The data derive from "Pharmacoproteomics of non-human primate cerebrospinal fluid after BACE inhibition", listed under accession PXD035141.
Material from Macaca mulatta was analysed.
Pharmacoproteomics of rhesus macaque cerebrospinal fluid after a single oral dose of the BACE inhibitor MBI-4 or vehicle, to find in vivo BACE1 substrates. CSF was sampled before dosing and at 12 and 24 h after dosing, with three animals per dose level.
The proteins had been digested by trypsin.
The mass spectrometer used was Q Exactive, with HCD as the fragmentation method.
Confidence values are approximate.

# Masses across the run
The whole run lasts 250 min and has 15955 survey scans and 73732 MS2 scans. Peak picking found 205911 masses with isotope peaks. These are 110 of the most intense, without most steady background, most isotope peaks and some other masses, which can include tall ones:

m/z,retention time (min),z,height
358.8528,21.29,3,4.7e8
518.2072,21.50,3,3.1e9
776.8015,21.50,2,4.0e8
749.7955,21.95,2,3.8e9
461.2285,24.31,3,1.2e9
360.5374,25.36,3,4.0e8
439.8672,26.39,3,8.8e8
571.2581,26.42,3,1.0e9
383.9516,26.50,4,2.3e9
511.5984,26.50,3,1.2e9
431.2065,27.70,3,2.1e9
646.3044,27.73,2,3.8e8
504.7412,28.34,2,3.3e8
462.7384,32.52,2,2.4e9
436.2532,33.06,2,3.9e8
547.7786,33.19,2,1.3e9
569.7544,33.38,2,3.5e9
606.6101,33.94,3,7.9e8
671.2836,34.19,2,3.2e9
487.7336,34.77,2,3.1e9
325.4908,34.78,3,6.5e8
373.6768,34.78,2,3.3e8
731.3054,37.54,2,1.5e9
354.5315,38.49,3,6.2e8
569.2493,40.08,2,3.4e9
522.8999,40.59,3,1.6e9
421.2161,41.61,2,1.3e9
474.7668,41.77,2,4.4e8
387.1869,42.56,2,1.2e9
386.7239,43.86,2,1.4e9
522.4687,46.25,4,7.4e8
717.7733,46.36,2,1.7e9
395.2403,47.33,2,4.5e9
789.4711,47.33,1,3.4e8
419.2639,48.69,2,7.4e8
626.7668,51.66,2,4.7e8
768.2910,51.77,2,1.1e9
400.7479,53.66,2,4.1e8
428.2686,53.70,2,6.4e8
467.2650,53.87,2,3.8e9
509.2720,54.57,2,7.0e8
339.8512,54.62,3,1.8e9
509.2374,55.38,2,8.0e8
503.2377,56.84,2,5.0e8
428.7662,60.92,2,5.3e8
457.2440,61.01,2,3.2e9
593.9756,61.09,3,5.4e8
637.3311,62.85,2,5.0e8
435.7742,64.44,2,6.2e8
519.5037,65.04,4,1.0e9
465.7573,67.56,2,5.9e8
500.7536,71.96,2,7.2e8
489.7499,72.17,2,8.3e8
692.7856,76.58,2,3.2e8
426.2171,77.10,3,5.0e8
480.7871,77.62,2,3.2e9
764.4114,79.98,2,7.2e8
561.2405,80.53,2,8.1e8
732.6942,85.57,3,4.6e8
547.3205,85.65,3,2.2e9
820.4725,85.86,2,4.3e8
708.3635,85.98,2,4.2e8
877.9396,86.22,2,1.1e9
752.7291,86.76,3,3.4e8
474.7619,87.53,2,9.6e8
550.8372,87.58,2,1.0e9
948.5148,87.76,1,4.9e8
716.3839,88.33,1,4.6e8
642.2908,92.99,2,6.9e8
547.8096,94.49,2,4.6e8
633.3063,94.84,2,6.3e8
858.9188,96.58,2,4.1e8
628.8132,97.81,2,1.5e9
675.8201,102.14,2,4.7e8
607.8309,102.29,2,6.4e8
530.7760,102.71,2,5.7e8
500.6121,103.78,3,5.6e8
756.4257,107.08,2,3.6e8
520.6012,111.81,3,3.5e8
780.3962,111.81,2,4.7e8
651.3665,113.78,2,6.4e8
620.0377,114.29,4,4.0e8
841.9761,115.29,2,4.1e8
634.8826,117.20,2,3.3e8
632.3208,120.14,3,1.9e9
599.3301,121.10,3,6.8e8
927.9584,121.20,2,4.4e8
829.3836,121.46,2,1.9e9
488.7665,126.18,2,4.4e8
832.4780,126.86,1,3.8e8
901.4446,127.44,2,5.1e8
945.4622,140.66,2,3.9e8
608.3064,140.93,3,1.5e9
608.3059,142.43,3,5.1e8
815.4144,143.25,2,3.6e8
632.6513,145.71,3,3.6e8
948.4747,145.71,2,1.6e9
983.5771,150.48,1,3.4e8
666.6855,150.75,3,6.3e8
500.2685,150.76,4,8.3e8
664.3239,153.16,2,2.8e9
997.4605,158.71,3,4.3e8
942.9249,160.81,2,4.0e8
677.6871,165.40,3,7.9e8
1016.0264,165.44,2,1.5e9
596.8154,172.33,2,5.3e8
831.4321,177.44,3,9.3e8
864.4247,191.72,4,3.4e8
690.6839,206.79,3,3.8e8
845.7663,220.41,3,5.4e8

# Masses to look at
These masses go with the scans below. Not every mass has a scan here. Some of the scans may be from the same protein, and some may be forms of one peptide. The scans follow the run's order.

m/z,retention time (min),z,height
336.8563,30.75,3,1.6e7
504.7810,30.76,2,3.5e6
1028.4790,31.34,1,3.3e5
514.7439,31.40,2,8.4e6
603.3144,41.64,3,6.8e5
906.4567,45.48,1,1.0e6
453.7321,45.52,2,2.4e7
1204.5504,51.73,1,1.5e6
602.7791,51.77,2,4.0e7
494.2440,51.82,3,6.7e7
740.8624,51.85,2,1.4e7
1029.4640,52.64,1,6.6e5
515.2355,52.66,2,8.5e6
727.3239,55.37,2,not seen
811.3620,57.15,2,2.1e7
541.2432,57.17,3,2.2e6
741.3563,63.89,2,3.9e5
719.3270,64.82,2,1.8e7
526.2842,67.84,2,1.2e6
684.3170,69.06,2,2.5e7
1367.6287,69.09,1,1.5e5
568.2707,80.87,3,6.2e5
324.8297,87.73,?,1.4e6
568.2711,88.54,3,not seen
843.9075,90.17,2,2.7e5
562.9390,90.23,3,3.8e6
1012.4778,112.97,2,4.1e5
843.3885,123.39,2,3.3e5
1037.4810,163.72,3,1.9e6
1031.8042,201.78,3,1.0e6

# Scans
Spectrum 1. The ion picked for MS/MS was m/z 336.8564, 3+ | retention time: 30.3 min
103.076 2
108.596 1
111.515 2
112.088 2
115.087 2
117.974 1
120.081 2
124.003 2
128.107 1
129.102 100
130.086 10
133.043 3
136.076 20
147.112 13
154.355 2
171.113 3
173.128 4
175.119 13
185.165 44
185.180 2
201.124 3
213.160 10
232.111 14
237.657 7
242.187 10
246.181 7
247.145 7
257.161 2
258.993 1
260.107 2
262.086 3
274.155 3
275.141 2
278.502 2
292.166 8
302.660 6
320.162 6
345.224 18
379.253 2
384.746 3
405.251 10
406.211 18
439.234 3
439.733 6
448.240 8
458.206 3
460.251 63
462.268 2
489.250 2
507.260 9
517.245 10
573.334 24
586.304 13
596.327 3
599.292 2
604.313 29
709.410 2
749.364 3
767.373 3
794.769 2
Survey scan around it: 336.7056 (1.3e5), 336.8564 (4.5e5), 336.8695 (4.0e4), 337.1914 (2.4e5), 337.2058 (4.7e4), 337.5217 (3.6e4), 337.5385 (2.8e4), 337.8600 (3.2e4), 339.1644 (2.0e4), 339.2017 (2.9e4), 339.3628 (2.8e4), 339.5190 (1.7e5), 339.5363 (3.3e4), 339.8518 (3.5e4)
Fragment matches: 129.10 [y1-H2O], 130.09 [y1-NH3], 133.04 [C(cam) immonium], 136.08 [Y immonium], 147.11 [y1], 242.19 [b2], 246.18 [y2], 302.66 [y5(2+)], 405.25 [b3], 406.21 [y3], 439.23 [y7-H2O(2+)], 448.24 [y7(2+)], 458.21 [internal-PTC[+57.0215]V], 489.25 [y4-H2O], 507.26 [y4], 586.30 [y5-H2O], 604.31 [y5], 749.36 [y6-H2O], 767.37 [y6]
Peptide: LKYPTC[+57.0215]VK - confident

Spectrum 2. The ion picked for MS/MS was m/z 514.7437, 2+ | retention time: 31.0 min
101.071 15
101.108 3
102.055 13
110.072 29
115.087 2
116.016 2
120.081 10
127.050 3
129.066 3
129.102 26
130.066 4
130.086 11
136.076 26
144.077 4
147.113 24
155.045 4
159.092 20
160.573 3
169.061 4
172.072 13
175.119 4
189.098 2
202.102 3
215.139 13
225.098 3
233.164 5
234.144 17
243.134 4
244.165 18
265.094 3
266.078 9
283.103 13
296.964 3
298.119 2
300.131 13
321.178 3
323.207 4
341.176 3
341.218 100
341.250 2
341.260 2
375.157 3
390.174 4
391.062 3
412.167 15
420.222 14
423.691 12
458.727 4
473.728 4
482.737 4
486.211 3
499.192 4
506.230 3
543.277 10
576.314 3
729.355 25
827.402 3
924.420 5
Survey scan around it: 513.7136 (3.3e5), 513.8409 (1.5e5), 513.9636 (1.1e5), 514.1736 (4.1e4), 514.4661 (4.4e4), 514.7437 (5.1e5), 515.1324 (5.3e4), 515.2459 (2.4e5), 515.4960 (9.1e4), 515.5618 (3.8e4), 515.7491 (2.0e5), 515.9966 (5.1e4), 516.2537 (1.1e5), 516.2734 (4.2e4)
Fragment matches: 101.07 [Q immonium], 101.11 [K immonium], 129.10 [y1-H2O], 130.09 [y1-NH3], 144.08 [a2], 147.11 [y1], 155.05 [b2-NH3], 159.09 [W immonium], 172.07 [b2], 244.17 [y2], 283.10 [b3-NH3], 300.13 [b3], 323.21 [y3-H2O], 341.22 [y3], 486.21 [b4], 506.23 [precursor-NH3(2+)], 543.28 [y5], 729.36 [y6]
Peptide: NGQWSDPPK - confident

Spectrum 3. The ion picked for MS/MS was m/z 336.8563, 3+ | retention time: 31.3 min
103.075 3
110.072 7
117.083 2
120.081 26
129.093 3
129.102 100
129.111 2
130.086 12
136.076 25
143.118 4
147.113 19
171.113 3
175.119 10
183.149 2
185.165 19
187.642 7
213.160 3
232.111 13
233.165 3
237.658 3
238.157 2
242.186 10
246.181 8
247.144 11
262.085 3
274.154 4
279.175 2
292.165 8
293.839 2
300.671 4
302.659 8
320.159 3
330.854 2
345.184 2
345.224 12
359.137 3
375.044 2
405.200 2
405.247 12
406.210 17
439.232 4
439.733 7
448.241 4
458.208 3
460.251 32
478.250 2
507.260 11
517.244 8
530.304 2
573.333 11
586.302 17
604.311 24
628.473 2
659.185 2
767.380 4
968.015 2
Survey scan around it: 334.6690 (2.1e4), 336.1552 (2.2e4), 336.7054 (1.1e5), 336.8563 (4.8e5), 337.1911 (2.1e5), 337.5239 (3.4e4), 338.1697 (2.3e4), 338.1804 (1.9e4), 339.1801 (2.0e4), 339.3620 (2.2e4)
The same precursor as scan 1. Recurring here: that scan's y1, y2, y3, y4, y5, y5(2+), y6 and y7(2+).
Fragment matches: 129.10 [y1-H2O], 130.09 [y1-NH3], 136.08 [Y immonium], 147.11 [y1], 242.19 [b2], 246.18 [y2], 302.66 [y5(2+)], 330.85 [precursor-H2O(3+)], 359.14 [internal-PTC[+57.0215]], 405.25 [b3], 406.21 [y3], 439.23 [y7-H2O(2+)], 448.24 [y7(2+)], 458.21 [internal-PTC[+57.0215]V], 507.26 [y4], 586.30 [y5-H2O], 604.31 [y5], 767.38 [y6]
Peptide: LKYPTC[+57.0215]VK - confident

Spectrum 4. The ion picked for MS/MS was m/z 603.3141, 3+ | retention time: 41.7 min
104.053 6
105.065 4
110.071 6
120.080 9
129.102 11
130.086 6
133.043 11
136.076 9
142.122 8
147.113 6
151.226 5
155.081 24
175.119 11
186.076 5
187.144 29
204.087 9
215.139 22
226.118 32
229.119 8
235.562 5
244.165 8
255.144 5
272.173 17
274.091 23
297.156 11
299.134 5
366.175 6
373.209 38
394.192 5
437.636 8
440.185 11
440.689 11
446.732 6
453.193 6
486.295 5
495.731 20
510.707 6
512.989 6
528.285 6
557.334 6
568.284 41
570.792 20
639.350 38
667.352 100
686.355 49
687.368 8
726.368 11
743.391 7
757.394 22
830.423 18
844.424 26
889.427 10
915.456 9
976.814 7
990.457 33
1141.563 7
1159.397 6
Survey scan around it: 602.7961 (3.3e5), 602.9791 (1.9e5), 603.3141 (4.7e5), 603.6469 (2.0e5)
Fragment matches: 175.12 [y1], 226.12 [internal-PGA], 255.14 [y2-NH3], 272.17 [y2], 297.16 [internal-PGAA], 446.73 [b10(2+)], 528.29 [y4], 568.28 [b6], 570.79 [y12(2+)], 667.35 [b7], 686.36 [y6], 757.39 [y7], 844.42 [y8], 915.46 [y9]
Peptide: RDPGAAVPGAASASAQQPR as its M+1 isotope - confident

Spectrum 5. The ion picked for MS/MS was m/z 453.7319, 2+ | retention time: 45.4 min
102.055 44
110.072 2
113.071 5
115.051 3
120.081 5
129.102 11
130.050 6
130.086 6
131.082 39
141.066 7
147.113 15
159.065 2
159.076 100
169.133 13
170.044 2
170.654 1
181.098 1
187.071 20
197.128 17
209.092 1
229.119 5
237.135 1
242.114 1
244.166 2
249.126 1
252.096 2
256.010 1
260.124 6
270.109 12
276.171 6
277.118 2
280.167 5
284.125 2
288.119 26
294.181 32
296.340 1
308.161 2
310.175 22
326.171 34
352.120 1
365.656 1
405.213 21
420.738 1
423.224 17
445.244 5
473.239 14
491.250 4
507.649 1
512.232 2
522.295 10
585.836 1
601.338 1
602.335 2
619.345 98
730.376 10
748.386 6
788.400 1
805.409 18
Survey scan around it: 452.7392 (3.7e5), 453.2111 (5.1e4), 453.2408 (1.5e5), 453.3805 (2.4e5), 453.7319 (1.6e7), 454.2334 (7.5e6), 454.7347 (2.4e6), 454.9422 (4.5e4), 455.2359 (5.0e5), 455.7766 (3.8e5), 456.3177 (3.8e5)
Fragment matches: 102.06 [E immonium], 120.08 [F immonium], 129.10 [y1-H2O], 130.09 [y1-NH3], 131.08 [a2], 141.07 [b2-H2O], 147.11 [y1], 159.08 [b2], 169.13 [internal-PV-CO], 187.07 [internal-GE], 197.13 [internal-PV], 229.12 [internal-VE], 249.13 [internal-EF-CO], 260.12 [a3], 270.11 [b3-H2O], 276.17 [y2-H2O], 277.12 [internal-EF], 284.13 [internal-GEP], 288.12 [b3], 294.18 [y2], 308.16 [internal-EPV-H2O], 310.18 [y5(2+)], 326.17 [internal-EPV], 405.21 [y3-H2O], 423.22 [y3], 473.24 [internal-PVEF], 522.30 [y4], 601.34 [y5-H2O], 619.35 [y5], 730.38 [y6-H2O], 748.39 [y6], 805.41 [y7]
Peptide: TGEPVEFK - confident

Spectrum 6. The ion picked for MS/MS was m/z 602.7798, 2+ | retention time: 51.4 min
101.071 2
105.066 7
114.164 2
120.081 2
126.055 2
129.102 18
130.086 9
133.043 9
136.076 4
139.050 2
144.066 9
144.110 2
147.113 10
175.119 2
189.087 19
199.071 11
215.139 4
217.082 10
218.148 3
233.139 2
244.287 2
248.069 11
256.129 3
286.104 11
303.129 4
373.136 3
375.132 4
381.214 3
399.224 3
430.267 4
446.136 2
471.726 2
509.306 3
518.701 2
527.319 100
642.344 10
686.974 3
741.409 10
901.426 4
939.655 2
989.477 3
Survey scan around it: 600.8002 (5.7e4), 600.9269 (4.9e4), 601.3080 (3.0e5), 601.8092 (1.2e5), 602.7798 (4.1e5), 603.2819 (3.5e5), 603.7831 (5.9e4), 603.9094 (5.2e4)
Fragment matches: 129.10 [y1-H2O], 130.09 [y1-NH3], 133.04 [C(cam) immonium], 147.11 [y1], 189.09 [a2], 199.07 [b2-H2O], 217.08 [b2], 248.07 [internal-SC[+57.0215]], 286.10 [b3-H2O], 375.13 [internal-C[+57.0215]VD], 381.21 [internal-PPSV], 430.27 [y4], 446.14 [b4-H2O], 509.31 [y5-H2O], 527.32 [y5], 642.34 [y6], 741.41 [y7]
Peptide: DTSC[+57.0215]VDPPSVK - confident

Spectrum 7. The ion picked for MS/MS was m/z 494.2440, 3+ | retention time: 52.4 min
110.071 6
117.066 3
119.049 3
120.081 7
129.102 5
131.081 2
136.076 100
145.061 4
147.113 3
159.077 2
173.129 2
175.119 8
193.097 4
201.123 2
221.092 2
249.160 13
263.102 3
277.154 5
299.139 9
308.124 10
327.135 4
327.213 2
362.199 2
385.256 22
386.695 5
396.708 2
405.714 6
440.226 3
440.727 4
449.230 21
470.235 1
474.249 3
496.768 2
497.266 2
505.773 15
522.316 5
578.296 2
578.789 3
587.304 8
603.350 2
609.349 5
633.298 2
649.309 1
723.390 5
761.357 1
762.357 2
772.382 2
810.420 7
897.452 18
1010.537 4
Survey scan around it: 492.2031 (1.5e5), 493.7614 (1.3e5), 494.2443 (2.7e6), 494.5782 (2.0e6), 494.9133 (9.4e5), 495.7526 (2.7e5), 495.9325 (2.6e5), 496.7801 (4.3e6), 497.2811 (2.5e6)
Fragment matches: 110.07 [H immonium], 117.07 [a2], 136.08 [Y immonium], 145.06 [b2], 173.13 [internal-LS-CO], 175.12 [y1], 193.10 [internal-GY-CO], 201.12 [internal-LS], 221.09 [internal-GY], 249.16 [internal-YL-CO], 277.15 [internal-YL], 299.14 [internal-YY-CO], 308.12 [b3], 327.14 [internal-YY], 362.20 [y6(2+)], 385.26 [y3], 396.71 [y7-H2O(2+)], 405.71 [y7(2+)], 440.23 [y8-H2O(2+)], 449.23 [y8(2+)], 496.77 [y9-H2O(2+)], 497.27 [y9-H2O(2+) M+1], 505.77 [y9(2+)], 522.32 [y4], 578.30 [y10-H2O(2+)], 578.79 [y10-NH3(2+)], 587.30 [y10(2+)], 609.35 [y5], 723.39 [y6], 810.42 [y7], 897.45 [y8], 1010.54 [y9]
Peptide: SGYYLSSNSHPLR - confident

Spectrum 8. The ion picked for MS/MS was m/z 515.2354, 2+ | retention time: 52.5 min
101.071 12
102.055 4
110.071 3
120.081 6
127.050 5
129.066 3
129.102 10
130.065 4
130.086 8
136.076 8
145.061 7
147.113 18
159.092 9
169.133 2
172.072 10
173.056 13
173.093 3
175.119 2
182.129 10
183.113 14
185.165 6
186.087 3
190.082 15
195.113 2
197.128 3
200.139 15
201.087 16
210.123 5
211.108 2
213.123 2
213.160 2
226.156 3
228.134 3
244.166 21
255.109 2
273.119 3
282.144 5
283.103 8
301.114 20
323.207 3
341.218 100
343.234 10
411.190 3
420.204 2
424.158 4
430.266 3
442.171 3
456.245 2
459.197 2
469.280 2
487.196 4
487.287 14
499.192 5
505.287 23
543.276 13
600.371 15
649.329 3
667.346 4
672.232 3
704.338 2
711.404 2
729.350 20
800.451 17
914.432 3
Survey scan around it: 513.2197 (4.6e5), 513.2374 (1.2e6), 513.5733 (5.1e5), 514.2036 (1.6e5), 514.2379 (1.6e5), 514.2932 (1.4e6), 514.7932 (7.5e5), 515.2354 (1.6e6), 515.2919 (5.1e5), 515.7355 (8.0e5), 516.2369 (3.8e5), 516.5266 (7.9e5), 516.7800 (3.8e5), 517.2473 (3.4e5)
Compared with scan 2, this peptide measures about 0.98 Da heavier. Recurring here: that scan's y1, y2, y3, y5 and y6. Moved by the same mass: that scan's b2 to 173.06, b3 to 301.11, b4 to 487.20.
Fragment matches: 101.07 [Q immonium], 129.10 [y1-H2O], 130.09 [y1-NH3], 145.06 [a2], 147.11 [y1], 159.09 [W immonium], 173.06 [b2], 186.09 [internal-GQ], 195.11 [internal-PP], 226.16 [y2-H2O], 244.17 [y2], 273.12 [a3], 283.10 [b3-H2O], 301.11 [b3], 323.21 [y3-H2O], 341.22 [y3], 420.20 [y7-H2O(2+)], 456.25 [y4], 459.20 [a4], 487.20 [b4], 543.28 [y5], 672.23 [b6-NH3], 729.35 [y6], 914.43 [y8]
Peptide: N[+0.9840]GQWSDPPK - confident

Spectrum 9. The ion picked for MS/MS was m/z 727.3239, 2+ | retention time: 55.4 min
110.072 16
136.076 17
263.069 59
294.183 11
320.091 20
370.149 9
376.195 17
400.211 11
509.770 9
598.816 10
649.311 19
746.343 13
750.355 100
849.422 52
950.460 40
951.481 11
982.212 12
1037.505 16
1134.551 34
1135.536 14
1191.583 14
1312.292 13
Fragment matches: 263.07 [b2], 320.09 [b3], 376.20 [y3], 649.31 [y5], 750.36 [y6], 849.42 [y7], 950.46 [y8], 1037.51 [y9], 1134.55 [y10], 1191.58 [y11]
Peptide: M[+15.9949]DGPSTVTC[+57.0215]INSR - confident

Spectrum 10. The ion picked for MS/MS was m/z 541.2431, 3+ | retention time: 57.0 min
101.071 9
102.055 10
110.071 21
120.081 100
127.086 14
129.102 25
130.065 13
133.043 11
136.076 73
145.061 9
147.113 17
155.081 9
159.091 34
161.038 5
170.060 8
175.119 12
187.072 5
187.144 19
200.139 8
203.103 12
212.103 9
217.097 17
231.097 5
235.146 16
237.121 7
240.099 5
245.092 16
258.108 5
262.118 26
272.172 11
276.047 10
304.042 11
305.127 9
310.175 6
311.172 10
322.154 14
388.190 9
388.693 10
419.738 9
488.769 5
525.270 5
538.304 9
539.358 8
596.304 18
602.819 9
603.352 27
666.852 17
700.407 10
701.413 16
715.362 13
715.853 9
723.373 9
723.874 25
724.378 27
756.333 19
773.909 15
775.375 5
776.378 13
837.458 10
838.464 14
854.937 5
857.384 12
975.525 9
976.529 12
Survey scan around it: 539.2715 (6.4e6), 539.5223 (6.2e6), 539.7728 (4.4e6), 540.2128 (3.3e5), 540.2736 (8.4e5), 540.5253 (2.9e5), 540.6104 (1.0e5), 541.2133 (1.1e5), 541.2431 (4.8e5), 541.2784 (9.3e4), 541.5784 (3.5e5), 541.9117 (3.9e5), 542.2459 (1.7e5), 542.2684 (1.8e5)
Fragment matches: 101.07 [Q immonium], 102.06 [E immonium], 129.10 [y1-H2O], 133.04 [C(cam) immonium], 136.08 [Y immonium], 145.06 [b2], 147.11 [y1], 310.18 [y2], 525.27 [y4], 596.30 [y5], 756.33 [y6], 857.38 [y7]
Peptide: SGEQVTYTC[+57.0215]ATNYK - confident

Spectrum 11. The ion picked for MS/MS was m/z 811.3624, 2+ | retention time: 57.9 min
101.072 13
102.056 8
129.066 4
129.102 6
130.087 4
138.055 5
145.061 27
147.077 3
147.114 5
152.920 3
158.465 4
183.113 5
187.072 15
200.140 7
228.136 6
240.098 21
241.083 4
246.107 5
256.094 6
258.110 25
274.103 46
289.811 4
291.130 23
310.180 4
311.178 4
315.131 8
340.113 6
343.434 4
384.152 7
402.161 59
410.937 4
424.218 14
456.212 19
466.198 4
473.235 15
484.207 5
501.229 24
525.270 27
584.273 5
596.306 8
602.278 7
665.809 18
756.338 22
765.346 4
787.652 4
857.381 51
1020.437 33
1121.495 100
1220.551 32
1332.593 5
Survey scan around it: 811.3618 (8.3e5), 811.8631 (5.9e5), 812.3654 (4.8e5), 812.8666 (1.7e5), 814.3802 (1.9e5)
Same neutral mass as scan 10, at another charge. Shared peaks include scan 10's b2, y1, y2, y4, y5, y6 and y7.
Fragment matches: 101.07 [Q immonium], 102.06 [E immonium], 129.10 [y1-H2O], 130.09 [y1-NH3], 145.06 [b2], 147.11 [y1], 187.07 [internal-GE], 200.14 [internal-QV-CO], 228.14 [internal-QV], 240.10 [internal-EQ-H2O], 246.11 [a3], 256.09 [b3-H2O], 258.11 [internal-EQ], 274.10 [b3], 310.18 [y2], 315.13 [internal-GEQ], 384.15 [b4-H2O], 402.16 [b4], 424.22 [y3], 473.24 [a5], 484.21 [b5-NH3], 501.23 [b5], 525.27 [y4], 584.27 [b6-H2O], 596.31 [y5], 602.28 [b6], 665.81 [y11-H2O(2+)], 756.34 [y6], 765.35 [b7], 857.38 [y7], 1020.44 [y8], 1121.50 [y9], 1220.55 [y10]
Peptide: SGEQVTYTC[+57.0215]ATNYK - confident

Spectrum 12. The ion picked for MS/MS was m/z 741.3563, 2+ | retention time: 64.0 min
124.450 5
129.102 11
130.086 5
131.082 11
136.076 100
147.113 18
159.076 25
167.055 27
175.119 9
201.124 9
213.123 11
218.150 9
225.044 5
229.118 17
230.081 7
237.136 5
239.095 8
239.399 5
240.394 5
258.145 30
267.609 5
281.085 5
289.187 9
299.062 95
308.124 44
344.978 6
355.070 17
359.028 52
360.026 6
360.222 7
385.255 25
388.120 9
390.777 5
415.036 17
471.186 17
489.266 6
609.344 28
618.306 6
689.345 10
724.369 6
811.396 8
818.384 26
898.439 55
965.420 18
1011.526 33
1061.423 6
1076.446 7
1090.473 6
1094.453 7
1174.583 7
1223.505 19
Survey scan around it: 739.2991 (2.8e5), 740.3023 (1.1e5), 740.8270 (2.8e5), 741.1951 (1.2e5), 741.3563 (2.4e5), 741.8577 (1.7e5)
Against scan 7, the neutral mass is about 0.99 Da heavier. Recurring here: that scan's b3, y1, y3 and y5. Shifted by that mass: scan 7's y6 to 724.37, y7 to 811.40, y8 to 898.44, y9 to 1011.53.
Fragment matches: 136.08 [Y immonium], 175.12 [y1], 308.12 [b3], 385.26 [y3], 471.19 [b4], 609.34 [y5], 724.37 [y6], 811.40 [y7], 898.44 [y8], 1011.53 [y9], 1174.58 [y10]
Peptide: SGYYLSSN[+0.9840]SHPLR - confident

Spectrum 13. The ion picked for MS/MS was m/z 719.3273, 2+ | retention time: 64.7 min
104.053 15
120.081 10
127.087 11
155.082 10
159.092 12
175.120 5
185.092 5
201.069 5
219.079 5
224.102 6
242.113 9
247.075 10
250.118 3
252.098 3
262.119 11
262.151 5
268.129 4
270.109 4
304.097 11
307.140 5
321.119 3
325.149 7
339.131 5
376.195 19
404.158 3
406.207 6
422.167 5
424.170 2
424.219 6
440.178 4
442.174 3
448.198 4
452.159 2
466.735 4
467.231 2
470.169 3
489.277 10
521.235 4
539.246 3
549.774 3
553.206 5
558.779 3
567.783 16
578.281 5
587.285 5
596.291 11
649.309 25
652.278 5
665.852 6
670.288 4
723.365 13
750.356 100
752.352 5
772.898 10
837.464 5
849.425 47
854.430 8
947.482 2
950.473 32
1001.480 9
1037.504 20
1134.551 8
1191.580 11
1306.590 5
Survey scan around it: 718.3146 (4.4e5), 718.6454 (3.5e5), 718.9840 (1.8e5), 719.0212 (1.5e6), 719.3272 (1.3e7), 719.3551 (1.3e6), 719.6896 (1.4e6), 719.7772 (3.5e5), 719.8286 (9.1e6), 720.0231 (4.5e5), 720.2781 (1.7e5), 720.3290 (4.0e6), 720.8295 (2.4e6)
Relative to scan 9, the neutral mass is about 15.99 Da lighter. Recurring here: scan 9's y3, y5, y6, y7, y8, y9, y10 and y11. Moved by the same mass: that scan's b2 to 247.08, b3 to 304.10.
Fragment matches: 104.05 [M immonium], 127.09 [internal-GP-CO], 155.08 [internal-GP], 175.12 [y1], 185.09 [internal-PS], 219.08 [a2], 224.10 [internal-GPS-H2O], 242.11 [internal-GPS], 247.08 [b2], 262.15 [y2], 270.11 [internal-DGP], 304.10 [b3], 376.20 [y3], 466.74 [y8-H2O(2+)], 467.23 [y8-NH3(2+)], 470.17 [b5-H2O], 489.28 [y4], 558.78 [y10-H2O(2+)], 567.78 [y10(2+)], 587.29 [y11-H2O(2+)], 596.29 [y11(2+)], 649.31 [y5], 670.29 [b7-H2O], 750.36 [y6], 849.43 [y7], 950.47 [y8], 1037.50 [y9], 1134.55 [y10], 1191.58 [y11]
Peptide: MDGPSTVTC[+57.0215]INSR - confident

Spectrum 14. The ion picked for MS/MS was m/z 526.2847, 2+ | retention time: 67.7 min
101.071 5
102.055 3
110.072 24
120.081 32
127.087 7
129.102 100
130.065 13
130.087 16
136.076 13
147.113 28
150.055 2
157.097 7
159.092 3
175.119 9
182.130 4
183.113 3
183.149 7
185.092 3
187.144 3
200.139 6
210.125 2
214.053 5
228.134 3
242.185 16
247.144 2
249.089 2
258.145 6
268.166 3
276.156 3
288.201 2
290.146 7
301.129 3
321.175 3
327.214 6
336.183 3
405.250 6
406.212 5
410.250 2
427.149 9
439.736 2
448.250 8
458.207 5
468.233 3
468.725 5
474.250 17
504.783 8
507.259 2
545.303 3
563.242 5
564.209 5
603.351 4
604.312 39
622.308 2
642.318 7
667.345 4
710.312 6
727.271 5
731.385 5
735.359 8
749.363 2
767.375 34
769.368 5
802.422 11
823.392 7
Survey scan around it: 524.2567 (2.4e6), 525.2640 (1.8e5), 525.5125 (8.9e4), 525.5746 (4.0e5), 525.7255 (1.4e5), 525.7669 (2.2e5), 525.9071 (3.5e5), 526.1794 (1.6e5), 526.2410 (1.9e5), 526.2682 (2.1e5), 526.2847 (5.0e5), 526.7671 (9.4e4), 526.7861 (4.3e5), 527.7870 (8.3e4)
Compared with scan 1, the neutral mass is about 43.01 Da heavier. The peaks in common include that scan's y1, y3, y4, y5 and y6. Moved by the same mass: scan 1's b3 to 448.25.
Fragment matches: 129.10 [a1], 130.09 [y1-NH3], 136.08 [Y immonium], 147.11 [y1], 157.10 [b1], 268.17 [b2-NH3], 406.21 [y3], 448.25 [b3], 458.21 [internal-PTC[+57.0215]V], 507.26 [y4], 545.30 [b4], 604.31 [y5], 749.36 [y6-H2O], 767.38 [y6]
Peptide: [+43.0058]-LKYPTC[+57.0215]VK - probable

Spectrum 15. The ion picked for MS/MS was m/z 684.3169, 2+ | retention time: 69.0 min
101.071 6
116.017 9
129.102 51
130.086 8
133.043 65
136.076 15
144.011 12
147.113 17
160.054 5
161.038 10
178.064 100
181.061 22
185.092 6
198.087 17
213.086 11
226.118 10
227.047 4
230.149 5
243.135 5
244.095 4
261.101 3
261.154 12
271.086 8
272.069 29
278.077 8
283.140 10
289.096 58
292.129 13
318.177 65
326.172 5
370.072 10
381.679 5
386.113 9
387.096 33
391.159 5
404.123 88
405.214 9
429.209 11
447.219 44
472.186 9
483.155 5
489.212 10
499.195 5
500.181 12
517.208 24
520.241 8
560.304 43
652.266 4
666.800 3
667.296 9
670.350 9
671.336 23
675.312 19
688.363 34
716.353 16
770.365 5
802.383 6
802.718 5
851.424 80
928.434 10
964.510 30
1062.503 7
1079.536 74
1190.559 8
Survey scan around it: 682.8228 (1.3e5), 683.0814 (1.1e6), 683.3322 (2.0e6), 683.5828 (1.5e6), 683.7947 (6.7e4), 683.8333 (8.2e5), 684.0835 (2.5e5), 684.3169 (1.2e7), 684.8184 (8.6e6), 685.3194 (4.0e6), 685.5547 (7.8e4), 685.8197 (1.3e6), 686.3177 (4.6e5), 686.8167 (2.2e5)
Fragment matches: 101.07 [Q immonium], 129.10 [y1-H2O], 130.09 [y1-NH3], 133.04 [a1], 136.08 [Y immonium], 147.11 [y1], 243.14 [internal-LE], 244.10 [internal-QD], 261.10 [a2], 261.15 [y2], 271.09 [b2-H2O], 272.07 [b2-NH3], 289.10 [b2], 292.13 [internal-YQ], 318.18 [y3], 386.11 [b3-H2O], 387.10 [b3-NH3], 404.12 [b3], 405.21 [internal-LYQ], 429.21 [y4-H2O], 447.22 [y4], 489.21 [a4], 499.20 [b4-H2O], 500.18 [b4-NH3], 517.21 [b4], 520.24 [internal-QDLY], 560.30 [y5], 670.35 [y6-H2O], 671.34 [y6-NH3], 675.31 [precursor-H2O(2+)], 688.36 [y6], 851.42 [y7], 964.51 [y8], 1062.50 [y9-NH3], 1079.54 [y9], 1190.56 [y10-NH3]
Peptide: C[+57.0215]QDLYQLEGNK - confident

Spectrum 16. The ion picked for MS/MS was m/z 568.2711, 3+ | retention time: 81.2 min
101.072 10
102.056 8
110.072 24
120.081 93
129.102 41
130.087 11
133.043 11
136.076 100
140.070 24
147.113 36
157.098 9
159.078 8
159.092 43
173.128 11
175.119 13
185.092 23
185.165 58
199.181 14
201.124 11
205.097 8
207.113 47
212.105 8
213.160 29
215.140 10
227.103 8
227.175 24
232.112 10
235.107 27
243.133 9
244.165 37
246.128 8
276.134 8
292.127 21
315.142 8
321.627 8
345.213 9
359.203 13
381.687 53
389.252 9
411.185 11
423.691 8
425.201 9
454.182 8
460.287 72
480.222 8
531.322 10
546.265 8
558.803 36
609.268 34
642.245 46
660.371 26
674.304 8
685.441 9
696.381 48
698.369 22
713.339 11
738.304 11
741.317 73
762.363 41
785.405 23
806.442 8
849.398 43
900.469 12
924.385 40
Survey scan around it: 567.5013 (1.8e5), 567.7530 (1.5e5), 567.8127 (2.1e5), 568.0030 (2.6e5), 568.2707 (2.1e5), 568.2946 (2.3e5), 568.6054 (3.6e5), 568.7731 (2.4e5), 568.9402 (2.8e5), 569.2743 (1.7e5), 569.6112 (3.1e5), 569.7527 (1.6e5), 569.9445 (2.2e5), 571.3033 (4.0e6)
Fragment matches: 102.06 [E immonium], 110.07 [H immonium], 129.10 [y1-H2O], 130.09 [y1-NH3], 133.04 [a1], 147.11 [y1], 246.13 [a2], 321.63 [b5(2+)], 381.69 [y6(2+)], 411.19 [b3], 425.20 [y7(2+)], 642.25 [b5], 698.37 [y6-CH4SO], 741.32 [b6], 762.36 [y6], 785.41 [y7-CH4SO], 849.40 [y7]
Peptide: C[+57.0215]LHAC[+57.0215]VISPEIM[+15.9949]EK - probable

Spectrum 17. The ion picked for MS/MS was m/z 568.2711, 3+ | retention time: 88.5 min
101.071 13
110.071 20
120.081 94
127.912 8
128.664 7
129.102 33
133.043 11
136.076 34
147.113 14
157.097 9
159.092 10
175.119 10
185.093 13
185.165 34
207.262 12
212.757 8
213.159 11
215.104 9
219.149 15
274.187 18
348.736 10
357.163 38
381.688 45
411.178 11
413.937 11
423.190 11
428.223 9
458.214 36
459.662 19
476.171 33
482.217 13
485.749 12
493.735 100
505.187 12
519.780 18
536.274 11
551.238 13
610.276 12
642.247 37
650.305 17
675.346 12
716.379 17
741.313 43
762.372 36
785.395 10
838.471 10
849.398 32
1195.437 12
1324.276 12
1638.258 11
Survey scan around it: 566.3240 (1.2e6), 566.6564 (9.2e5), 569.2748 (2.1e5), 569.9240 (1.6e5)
Same precursor as scan 16, but 7 min later. Recurring here: that scan's b3, b5, b6, y1, y6, y6(2+) and y7.
Fragment matches: 110.07 [H immonium], 129.10 [y1-H2O], 133.04 [a1], 147.11 [y1], 381.69 [y6(2+)], 411.18 [b3], 423.19 [y3], 482.22 [b4], 536.27 [y4], 642.25 [b5], 741.31 [b6], 762.37 [y6], 849.40 [y7]
Peptide: C[+57.0215]LHAC[+57.0215]VISPEIM[+15.9949]EK - confident

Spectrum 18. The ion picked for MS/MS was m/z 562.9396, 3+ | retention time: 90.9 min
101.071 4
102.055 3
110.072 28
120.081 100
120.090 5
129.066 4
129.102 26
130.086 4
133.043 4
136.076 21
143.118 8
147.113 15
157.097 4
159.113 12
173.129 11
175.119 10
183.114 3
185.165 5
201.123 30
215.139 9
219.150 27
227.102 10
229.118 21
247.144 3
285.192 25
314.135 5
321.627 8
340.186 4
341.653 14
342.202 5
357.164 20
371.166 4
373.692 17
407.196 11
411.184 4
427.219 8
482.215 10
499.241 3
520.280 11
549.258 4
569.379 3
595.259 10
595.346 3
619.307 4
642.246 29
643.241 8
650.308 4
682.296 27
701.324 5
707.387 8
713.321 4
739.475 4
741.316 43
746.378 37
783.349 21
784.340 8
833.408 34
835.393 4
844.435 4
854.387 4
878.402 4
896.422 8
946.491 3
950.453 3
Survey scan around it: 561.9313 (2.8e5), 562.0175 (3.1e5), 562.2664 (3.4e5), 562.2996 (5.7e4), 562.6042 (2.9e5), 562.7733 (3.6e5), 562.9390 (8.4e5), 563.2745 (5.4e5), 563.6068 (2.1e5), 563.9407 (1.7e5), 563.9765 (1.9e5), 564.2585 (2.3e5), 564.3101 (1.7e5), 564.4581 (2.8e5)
Against scan 16, the neutral mass is about 15.99 Da lighter. Shared peaks include that scan's b3, b5, b5(2+), b6 and y1. Shifted by that mass, divided by the ion's charge: that scan's y6 to 746.38, y6(2+) to 373.69, y7 to 833.41.
Fragment matches: 102.06 [E immonium], 110.07 [H immonium], 129.10 [y1-H2O], 130.09 [y1-NH3], 133.04 [a1], 147.11 [y1], 314.14 [internal-SPE], 321.63 [b5(2+)], 340.19 [internal-PEI], 371.17 [b6(2+)], 373.69 [y6(2+)], 407.20 [y3], 411.18 [b3], 427.22 [internal-ISPE], 482.22 [b4], 520.28 [y4], 642.25 [b5], 713.32 [a6], 741.32 [b6], 746.38 [y6], 833.41 [y7], 946.49 [y8]
Peptide: C[+57.0215]LHAC[+57.0215]VISPEIMEK - confident

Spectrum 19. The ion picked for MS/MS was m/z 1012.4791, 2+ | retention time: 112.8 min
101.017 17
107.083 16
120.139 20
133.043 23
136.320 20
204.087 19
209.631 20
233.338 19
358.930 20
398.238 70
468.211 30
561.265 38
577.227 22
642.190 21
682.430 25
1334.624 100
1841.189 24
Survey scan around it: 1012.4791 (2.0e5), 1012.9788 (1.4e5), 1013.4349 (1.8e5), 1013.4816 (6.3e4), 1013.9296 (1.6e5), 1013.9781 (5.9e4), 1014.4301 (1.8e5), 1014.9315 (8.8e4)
Fragment matches: 133.04 [C(cam) immonium], 561.27 [y5], 577.23 [b5], 1334.62 [y12]
Peptide: TDC[+57.0215]LSLPSFENAKPMGEK - possible

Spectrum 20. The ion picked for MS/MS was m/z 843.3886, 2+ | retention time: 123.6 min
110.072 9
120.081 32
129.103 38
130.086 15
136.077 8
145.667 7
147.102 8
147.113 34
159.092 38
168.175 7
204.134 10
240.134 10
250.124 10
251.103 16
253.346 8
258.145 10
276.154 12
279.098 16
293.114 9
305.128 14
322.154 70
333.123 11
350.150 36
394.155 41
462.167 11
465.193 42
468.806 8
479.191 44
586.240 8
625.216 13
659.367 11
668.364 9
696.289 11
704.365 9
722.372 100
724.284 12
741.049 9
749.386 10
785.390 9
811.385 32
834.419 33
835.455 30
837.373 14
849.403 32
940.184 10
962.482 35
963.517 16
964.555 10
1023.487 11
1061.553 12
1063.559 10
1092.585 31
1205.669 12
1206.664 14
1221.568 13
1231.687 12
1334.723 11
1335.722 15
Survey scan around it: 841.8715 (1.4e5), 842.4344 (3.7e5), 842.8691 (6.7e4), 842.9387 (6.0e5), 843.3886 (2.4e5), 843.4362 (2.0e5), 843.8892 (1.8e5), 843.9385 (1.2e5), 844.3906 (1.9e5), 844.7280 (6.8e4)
Relative to scan 16, the neutral mass is about 17.03 Da lighter. Recurring here: that scan's y1 and y7. Shifted by that mass: that scan's b3 to 394.16, b5 to 625.22, b6 to 724.28.
Fragment matches: 110.07 [H immonium], 129.10 [y1-H2O], 130.09 [y1-NH3], 147.11 [y1], 258.15 [y2-H2O], 276.15 [y2], 394.16 [b3], 465.19 [b4], 625.22 [b5], 696.29 [a6], 724.28 [b6], 811.39 [precursor-CH4SO(2+)], 837.37 [b7], 849.40 [y7], 962.48 [y8], 1061.55 [y9], 1221.57 [y10]
Peptide: C[+39.9949]LHAC[+57.0215]VISPEIM[+15.9949]EK - likely; alternatively C[+39.9949]LHAC[+57.0215]VISP[+15.9949]EIMEK - unlikely
The fragments leave the site open.

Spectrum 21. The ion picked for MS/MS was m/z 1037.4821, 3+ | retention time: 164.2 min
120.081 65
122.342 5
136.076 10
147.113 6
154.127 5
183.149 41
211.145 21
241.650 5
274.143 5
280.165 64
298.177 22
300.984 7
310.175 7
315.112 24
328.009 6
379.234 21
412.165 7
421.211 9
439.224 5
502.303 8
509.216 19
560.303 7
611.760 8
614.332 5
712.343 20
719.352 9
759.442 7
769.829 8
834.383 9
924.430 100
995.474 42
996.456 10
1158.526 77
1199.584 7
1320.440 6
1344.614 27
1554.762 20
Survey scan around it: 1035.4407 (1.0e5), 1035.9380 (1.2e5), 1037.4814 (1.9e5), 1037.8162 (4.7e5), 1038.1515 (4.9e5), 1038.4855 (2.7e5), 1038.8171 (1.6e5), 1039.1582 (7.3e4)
Fragment matches: 120.08 [F immonium], 136.08 [Y immonium], 147.11 [y1], 183.15 [internal-PI-CO], 211.15 [internal-PI], 280.17 [internal-PLS-H2O], 298.18 [internal-PLS], 310.18 [y2], 315.11 [b3], 412.17 [b4], 421.21 [y3-H2O], 439.22 [y3], 502.30 [internal-PPPPI], 509.22 [b5], 560.30 [internal-PLSVY], 712.34 [y6], 719.35 [b7], 834.38 [b8], 924.43 [y8], 995.47 [y9], 1158.53 [y10], 1344.61 [y12], 1554.76 [y14]
Peptide: C[+57.0215]GPPPPIDNGDTTSFPLSVYAPDSSVEYK - confident

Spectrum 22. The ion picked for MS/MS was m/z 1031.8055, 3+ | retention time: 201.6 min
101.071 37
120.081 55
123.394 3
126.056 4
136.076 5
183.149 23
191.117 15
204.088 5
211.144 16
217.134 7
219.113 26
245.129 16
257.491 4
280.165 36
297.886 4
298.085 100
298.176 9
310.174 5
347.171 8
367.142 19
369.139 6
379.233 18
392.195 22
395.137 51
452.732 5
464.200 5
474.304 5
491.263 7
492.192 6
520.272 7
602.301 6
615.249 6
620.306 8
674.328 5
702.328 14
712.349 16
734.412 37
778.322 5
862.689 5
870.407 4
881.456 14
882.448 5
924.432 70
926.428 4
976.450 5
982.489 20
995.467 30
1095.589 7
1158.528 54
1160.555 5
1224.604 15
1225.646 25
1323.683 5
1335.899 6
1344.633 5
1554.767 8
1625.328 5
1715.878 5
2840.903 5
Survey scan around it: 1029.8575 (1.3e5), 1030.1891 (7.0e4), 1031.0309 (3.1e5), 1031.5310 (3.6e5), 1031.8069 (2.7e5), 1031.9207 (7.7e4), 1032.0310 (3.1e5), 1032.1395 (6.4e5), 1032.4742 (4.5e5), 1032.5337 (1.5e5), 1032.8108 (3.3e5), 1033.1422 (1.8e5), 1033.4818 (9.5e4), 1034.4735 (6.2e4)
Fragment matches: 120.08 [F immonium], 136.08 [Y immonium], 183.15 [internal-PI-CO], 211.14 [internal-PI], 217.13 [internal-FP-CO], 245.13 [internal-FP], 280.17 [internal-PLS-H2O], 298.09 [b3], 298.18 [internal-PLS], 310.17 [y2], 367.14 [a4], 395.14 [b4], 492.19 [b5], 520.27 [y4-H2O], 674.33 [a7], 702.33 [b7], 712.35 [y6], 924.43 [y8], 995.47 [y9], 1158.53 [y10], 1344.63 [y12], 1554.77 [y14]
Peptide: C[+39.9949]GPPPPIDNGDTTSFPLSVYAPDSSVEYK - possible

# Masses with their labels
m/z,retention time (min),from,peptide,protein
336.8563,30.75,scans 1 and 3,LKYPTC[+57.0215]VK,CFH
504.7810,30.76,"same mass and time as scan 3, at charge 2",LKYPTC[+57.0215]VK,CFH
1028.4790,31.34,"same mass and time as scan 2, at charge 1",NGQWSDPPK,CFH
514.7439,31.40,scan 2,NGQWSDPPK,CFH
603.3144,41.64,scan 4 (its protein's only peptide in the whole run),RDPGAAVPGAASASAQQPR as its M+1 isotope,LOX (rests on one peptide)
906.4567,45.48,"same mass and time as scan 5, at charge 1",TGEPVEFK,CFH
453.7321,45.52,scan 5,TGEPVEFK,CFH
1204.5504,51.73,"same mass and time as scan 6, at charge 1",DTSC[+57.0215]VDPPSVK,CFH
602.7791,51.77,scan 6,DTSC[+57.0215]VDPPSVK,CFH
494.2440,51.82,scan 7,SGYYLSSNSHPLR,CFH
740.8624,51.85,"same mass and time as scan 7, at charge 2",SGYYLSSNSHPLR,CFH
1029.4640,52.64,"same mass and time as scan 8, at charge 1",N[+0.9840]GQWSDPPK,CFH
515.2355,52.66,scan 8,N[+0.9840]GQWSDPPK,CFH
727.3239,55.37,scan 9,M[+15.9949]DGPSTVTC[+57.0215]INSR,CFH
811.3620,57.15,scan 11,SGEQVTYTC[+57.0215]ATNYK,CFH
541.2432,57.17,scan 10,SGEQVTYTC[+57.0215]ATNYK,CFH
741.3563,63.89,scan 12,SGYYLSSN[+0.9840]SHPLR,CFH
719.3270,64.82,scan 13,MDGPSTVTC[+57.0215]INSR,CFH
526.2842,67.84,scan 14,[+43.0058]-LKYPTC[+57.0215]VK,CFH
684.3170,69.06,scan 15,C[+57.0215]QDLYQLEGNK,CFH
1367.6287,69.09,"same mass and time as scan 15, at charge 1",C[+57.0215]QDLYQLEGNK,CFH
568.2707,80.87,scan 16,C[+57.0215]LHAC[+57.0215]VISPEIM[+15.9949]EK,CFH
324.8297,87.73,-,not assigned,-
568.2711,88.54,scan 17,C[+57.0215]LHAC[+57.0215]VISPEIM[+15.9949]EK,CFH
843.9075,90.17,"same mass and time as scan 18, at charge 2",C[+57.0215]LHAC[+57.0215]VISPEIMEK,CFH
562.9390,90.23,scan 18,C[+57.0215]LHAC[+57.0215]VISPEIMEK,CFH
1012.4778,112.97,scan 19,TDC[+57.0215]LSLPSFENAKPMGEK (uncertain),"CFH, if the peptide is right"
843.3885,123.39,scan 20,C[+39.9949]LHAC[+57.0215]VISPEIM[+15.9949]EK (uncertain),"CFH, if the peptide is right"
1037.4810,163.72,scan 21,C[+57.0215]GPPPPIDNGDTTSFPLSVYAPDSSVEYK,CFH
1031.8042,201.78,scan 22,C[+39.9949]GPPPPIDNGDTTSFPLSVYAPDSSVEYK (only a guess),"CFH, if the peptide is right"

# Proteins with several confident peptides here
- Scans 1, 2, 3, 5, 6, 7, 8, 9, 10, 11, 12, 13, 14, 15, 16, 17, 18 and 21: 10 peptides of Complement factor H (CFH, H9H3P6). These scans cover residues 1010-1036, 1045-1055, 1109-1148, 1154-1176, 1193-1200, 1203-1215 and 1223-1230 of its 1235 residues. Scans 19, 20 and 22 may belong here too.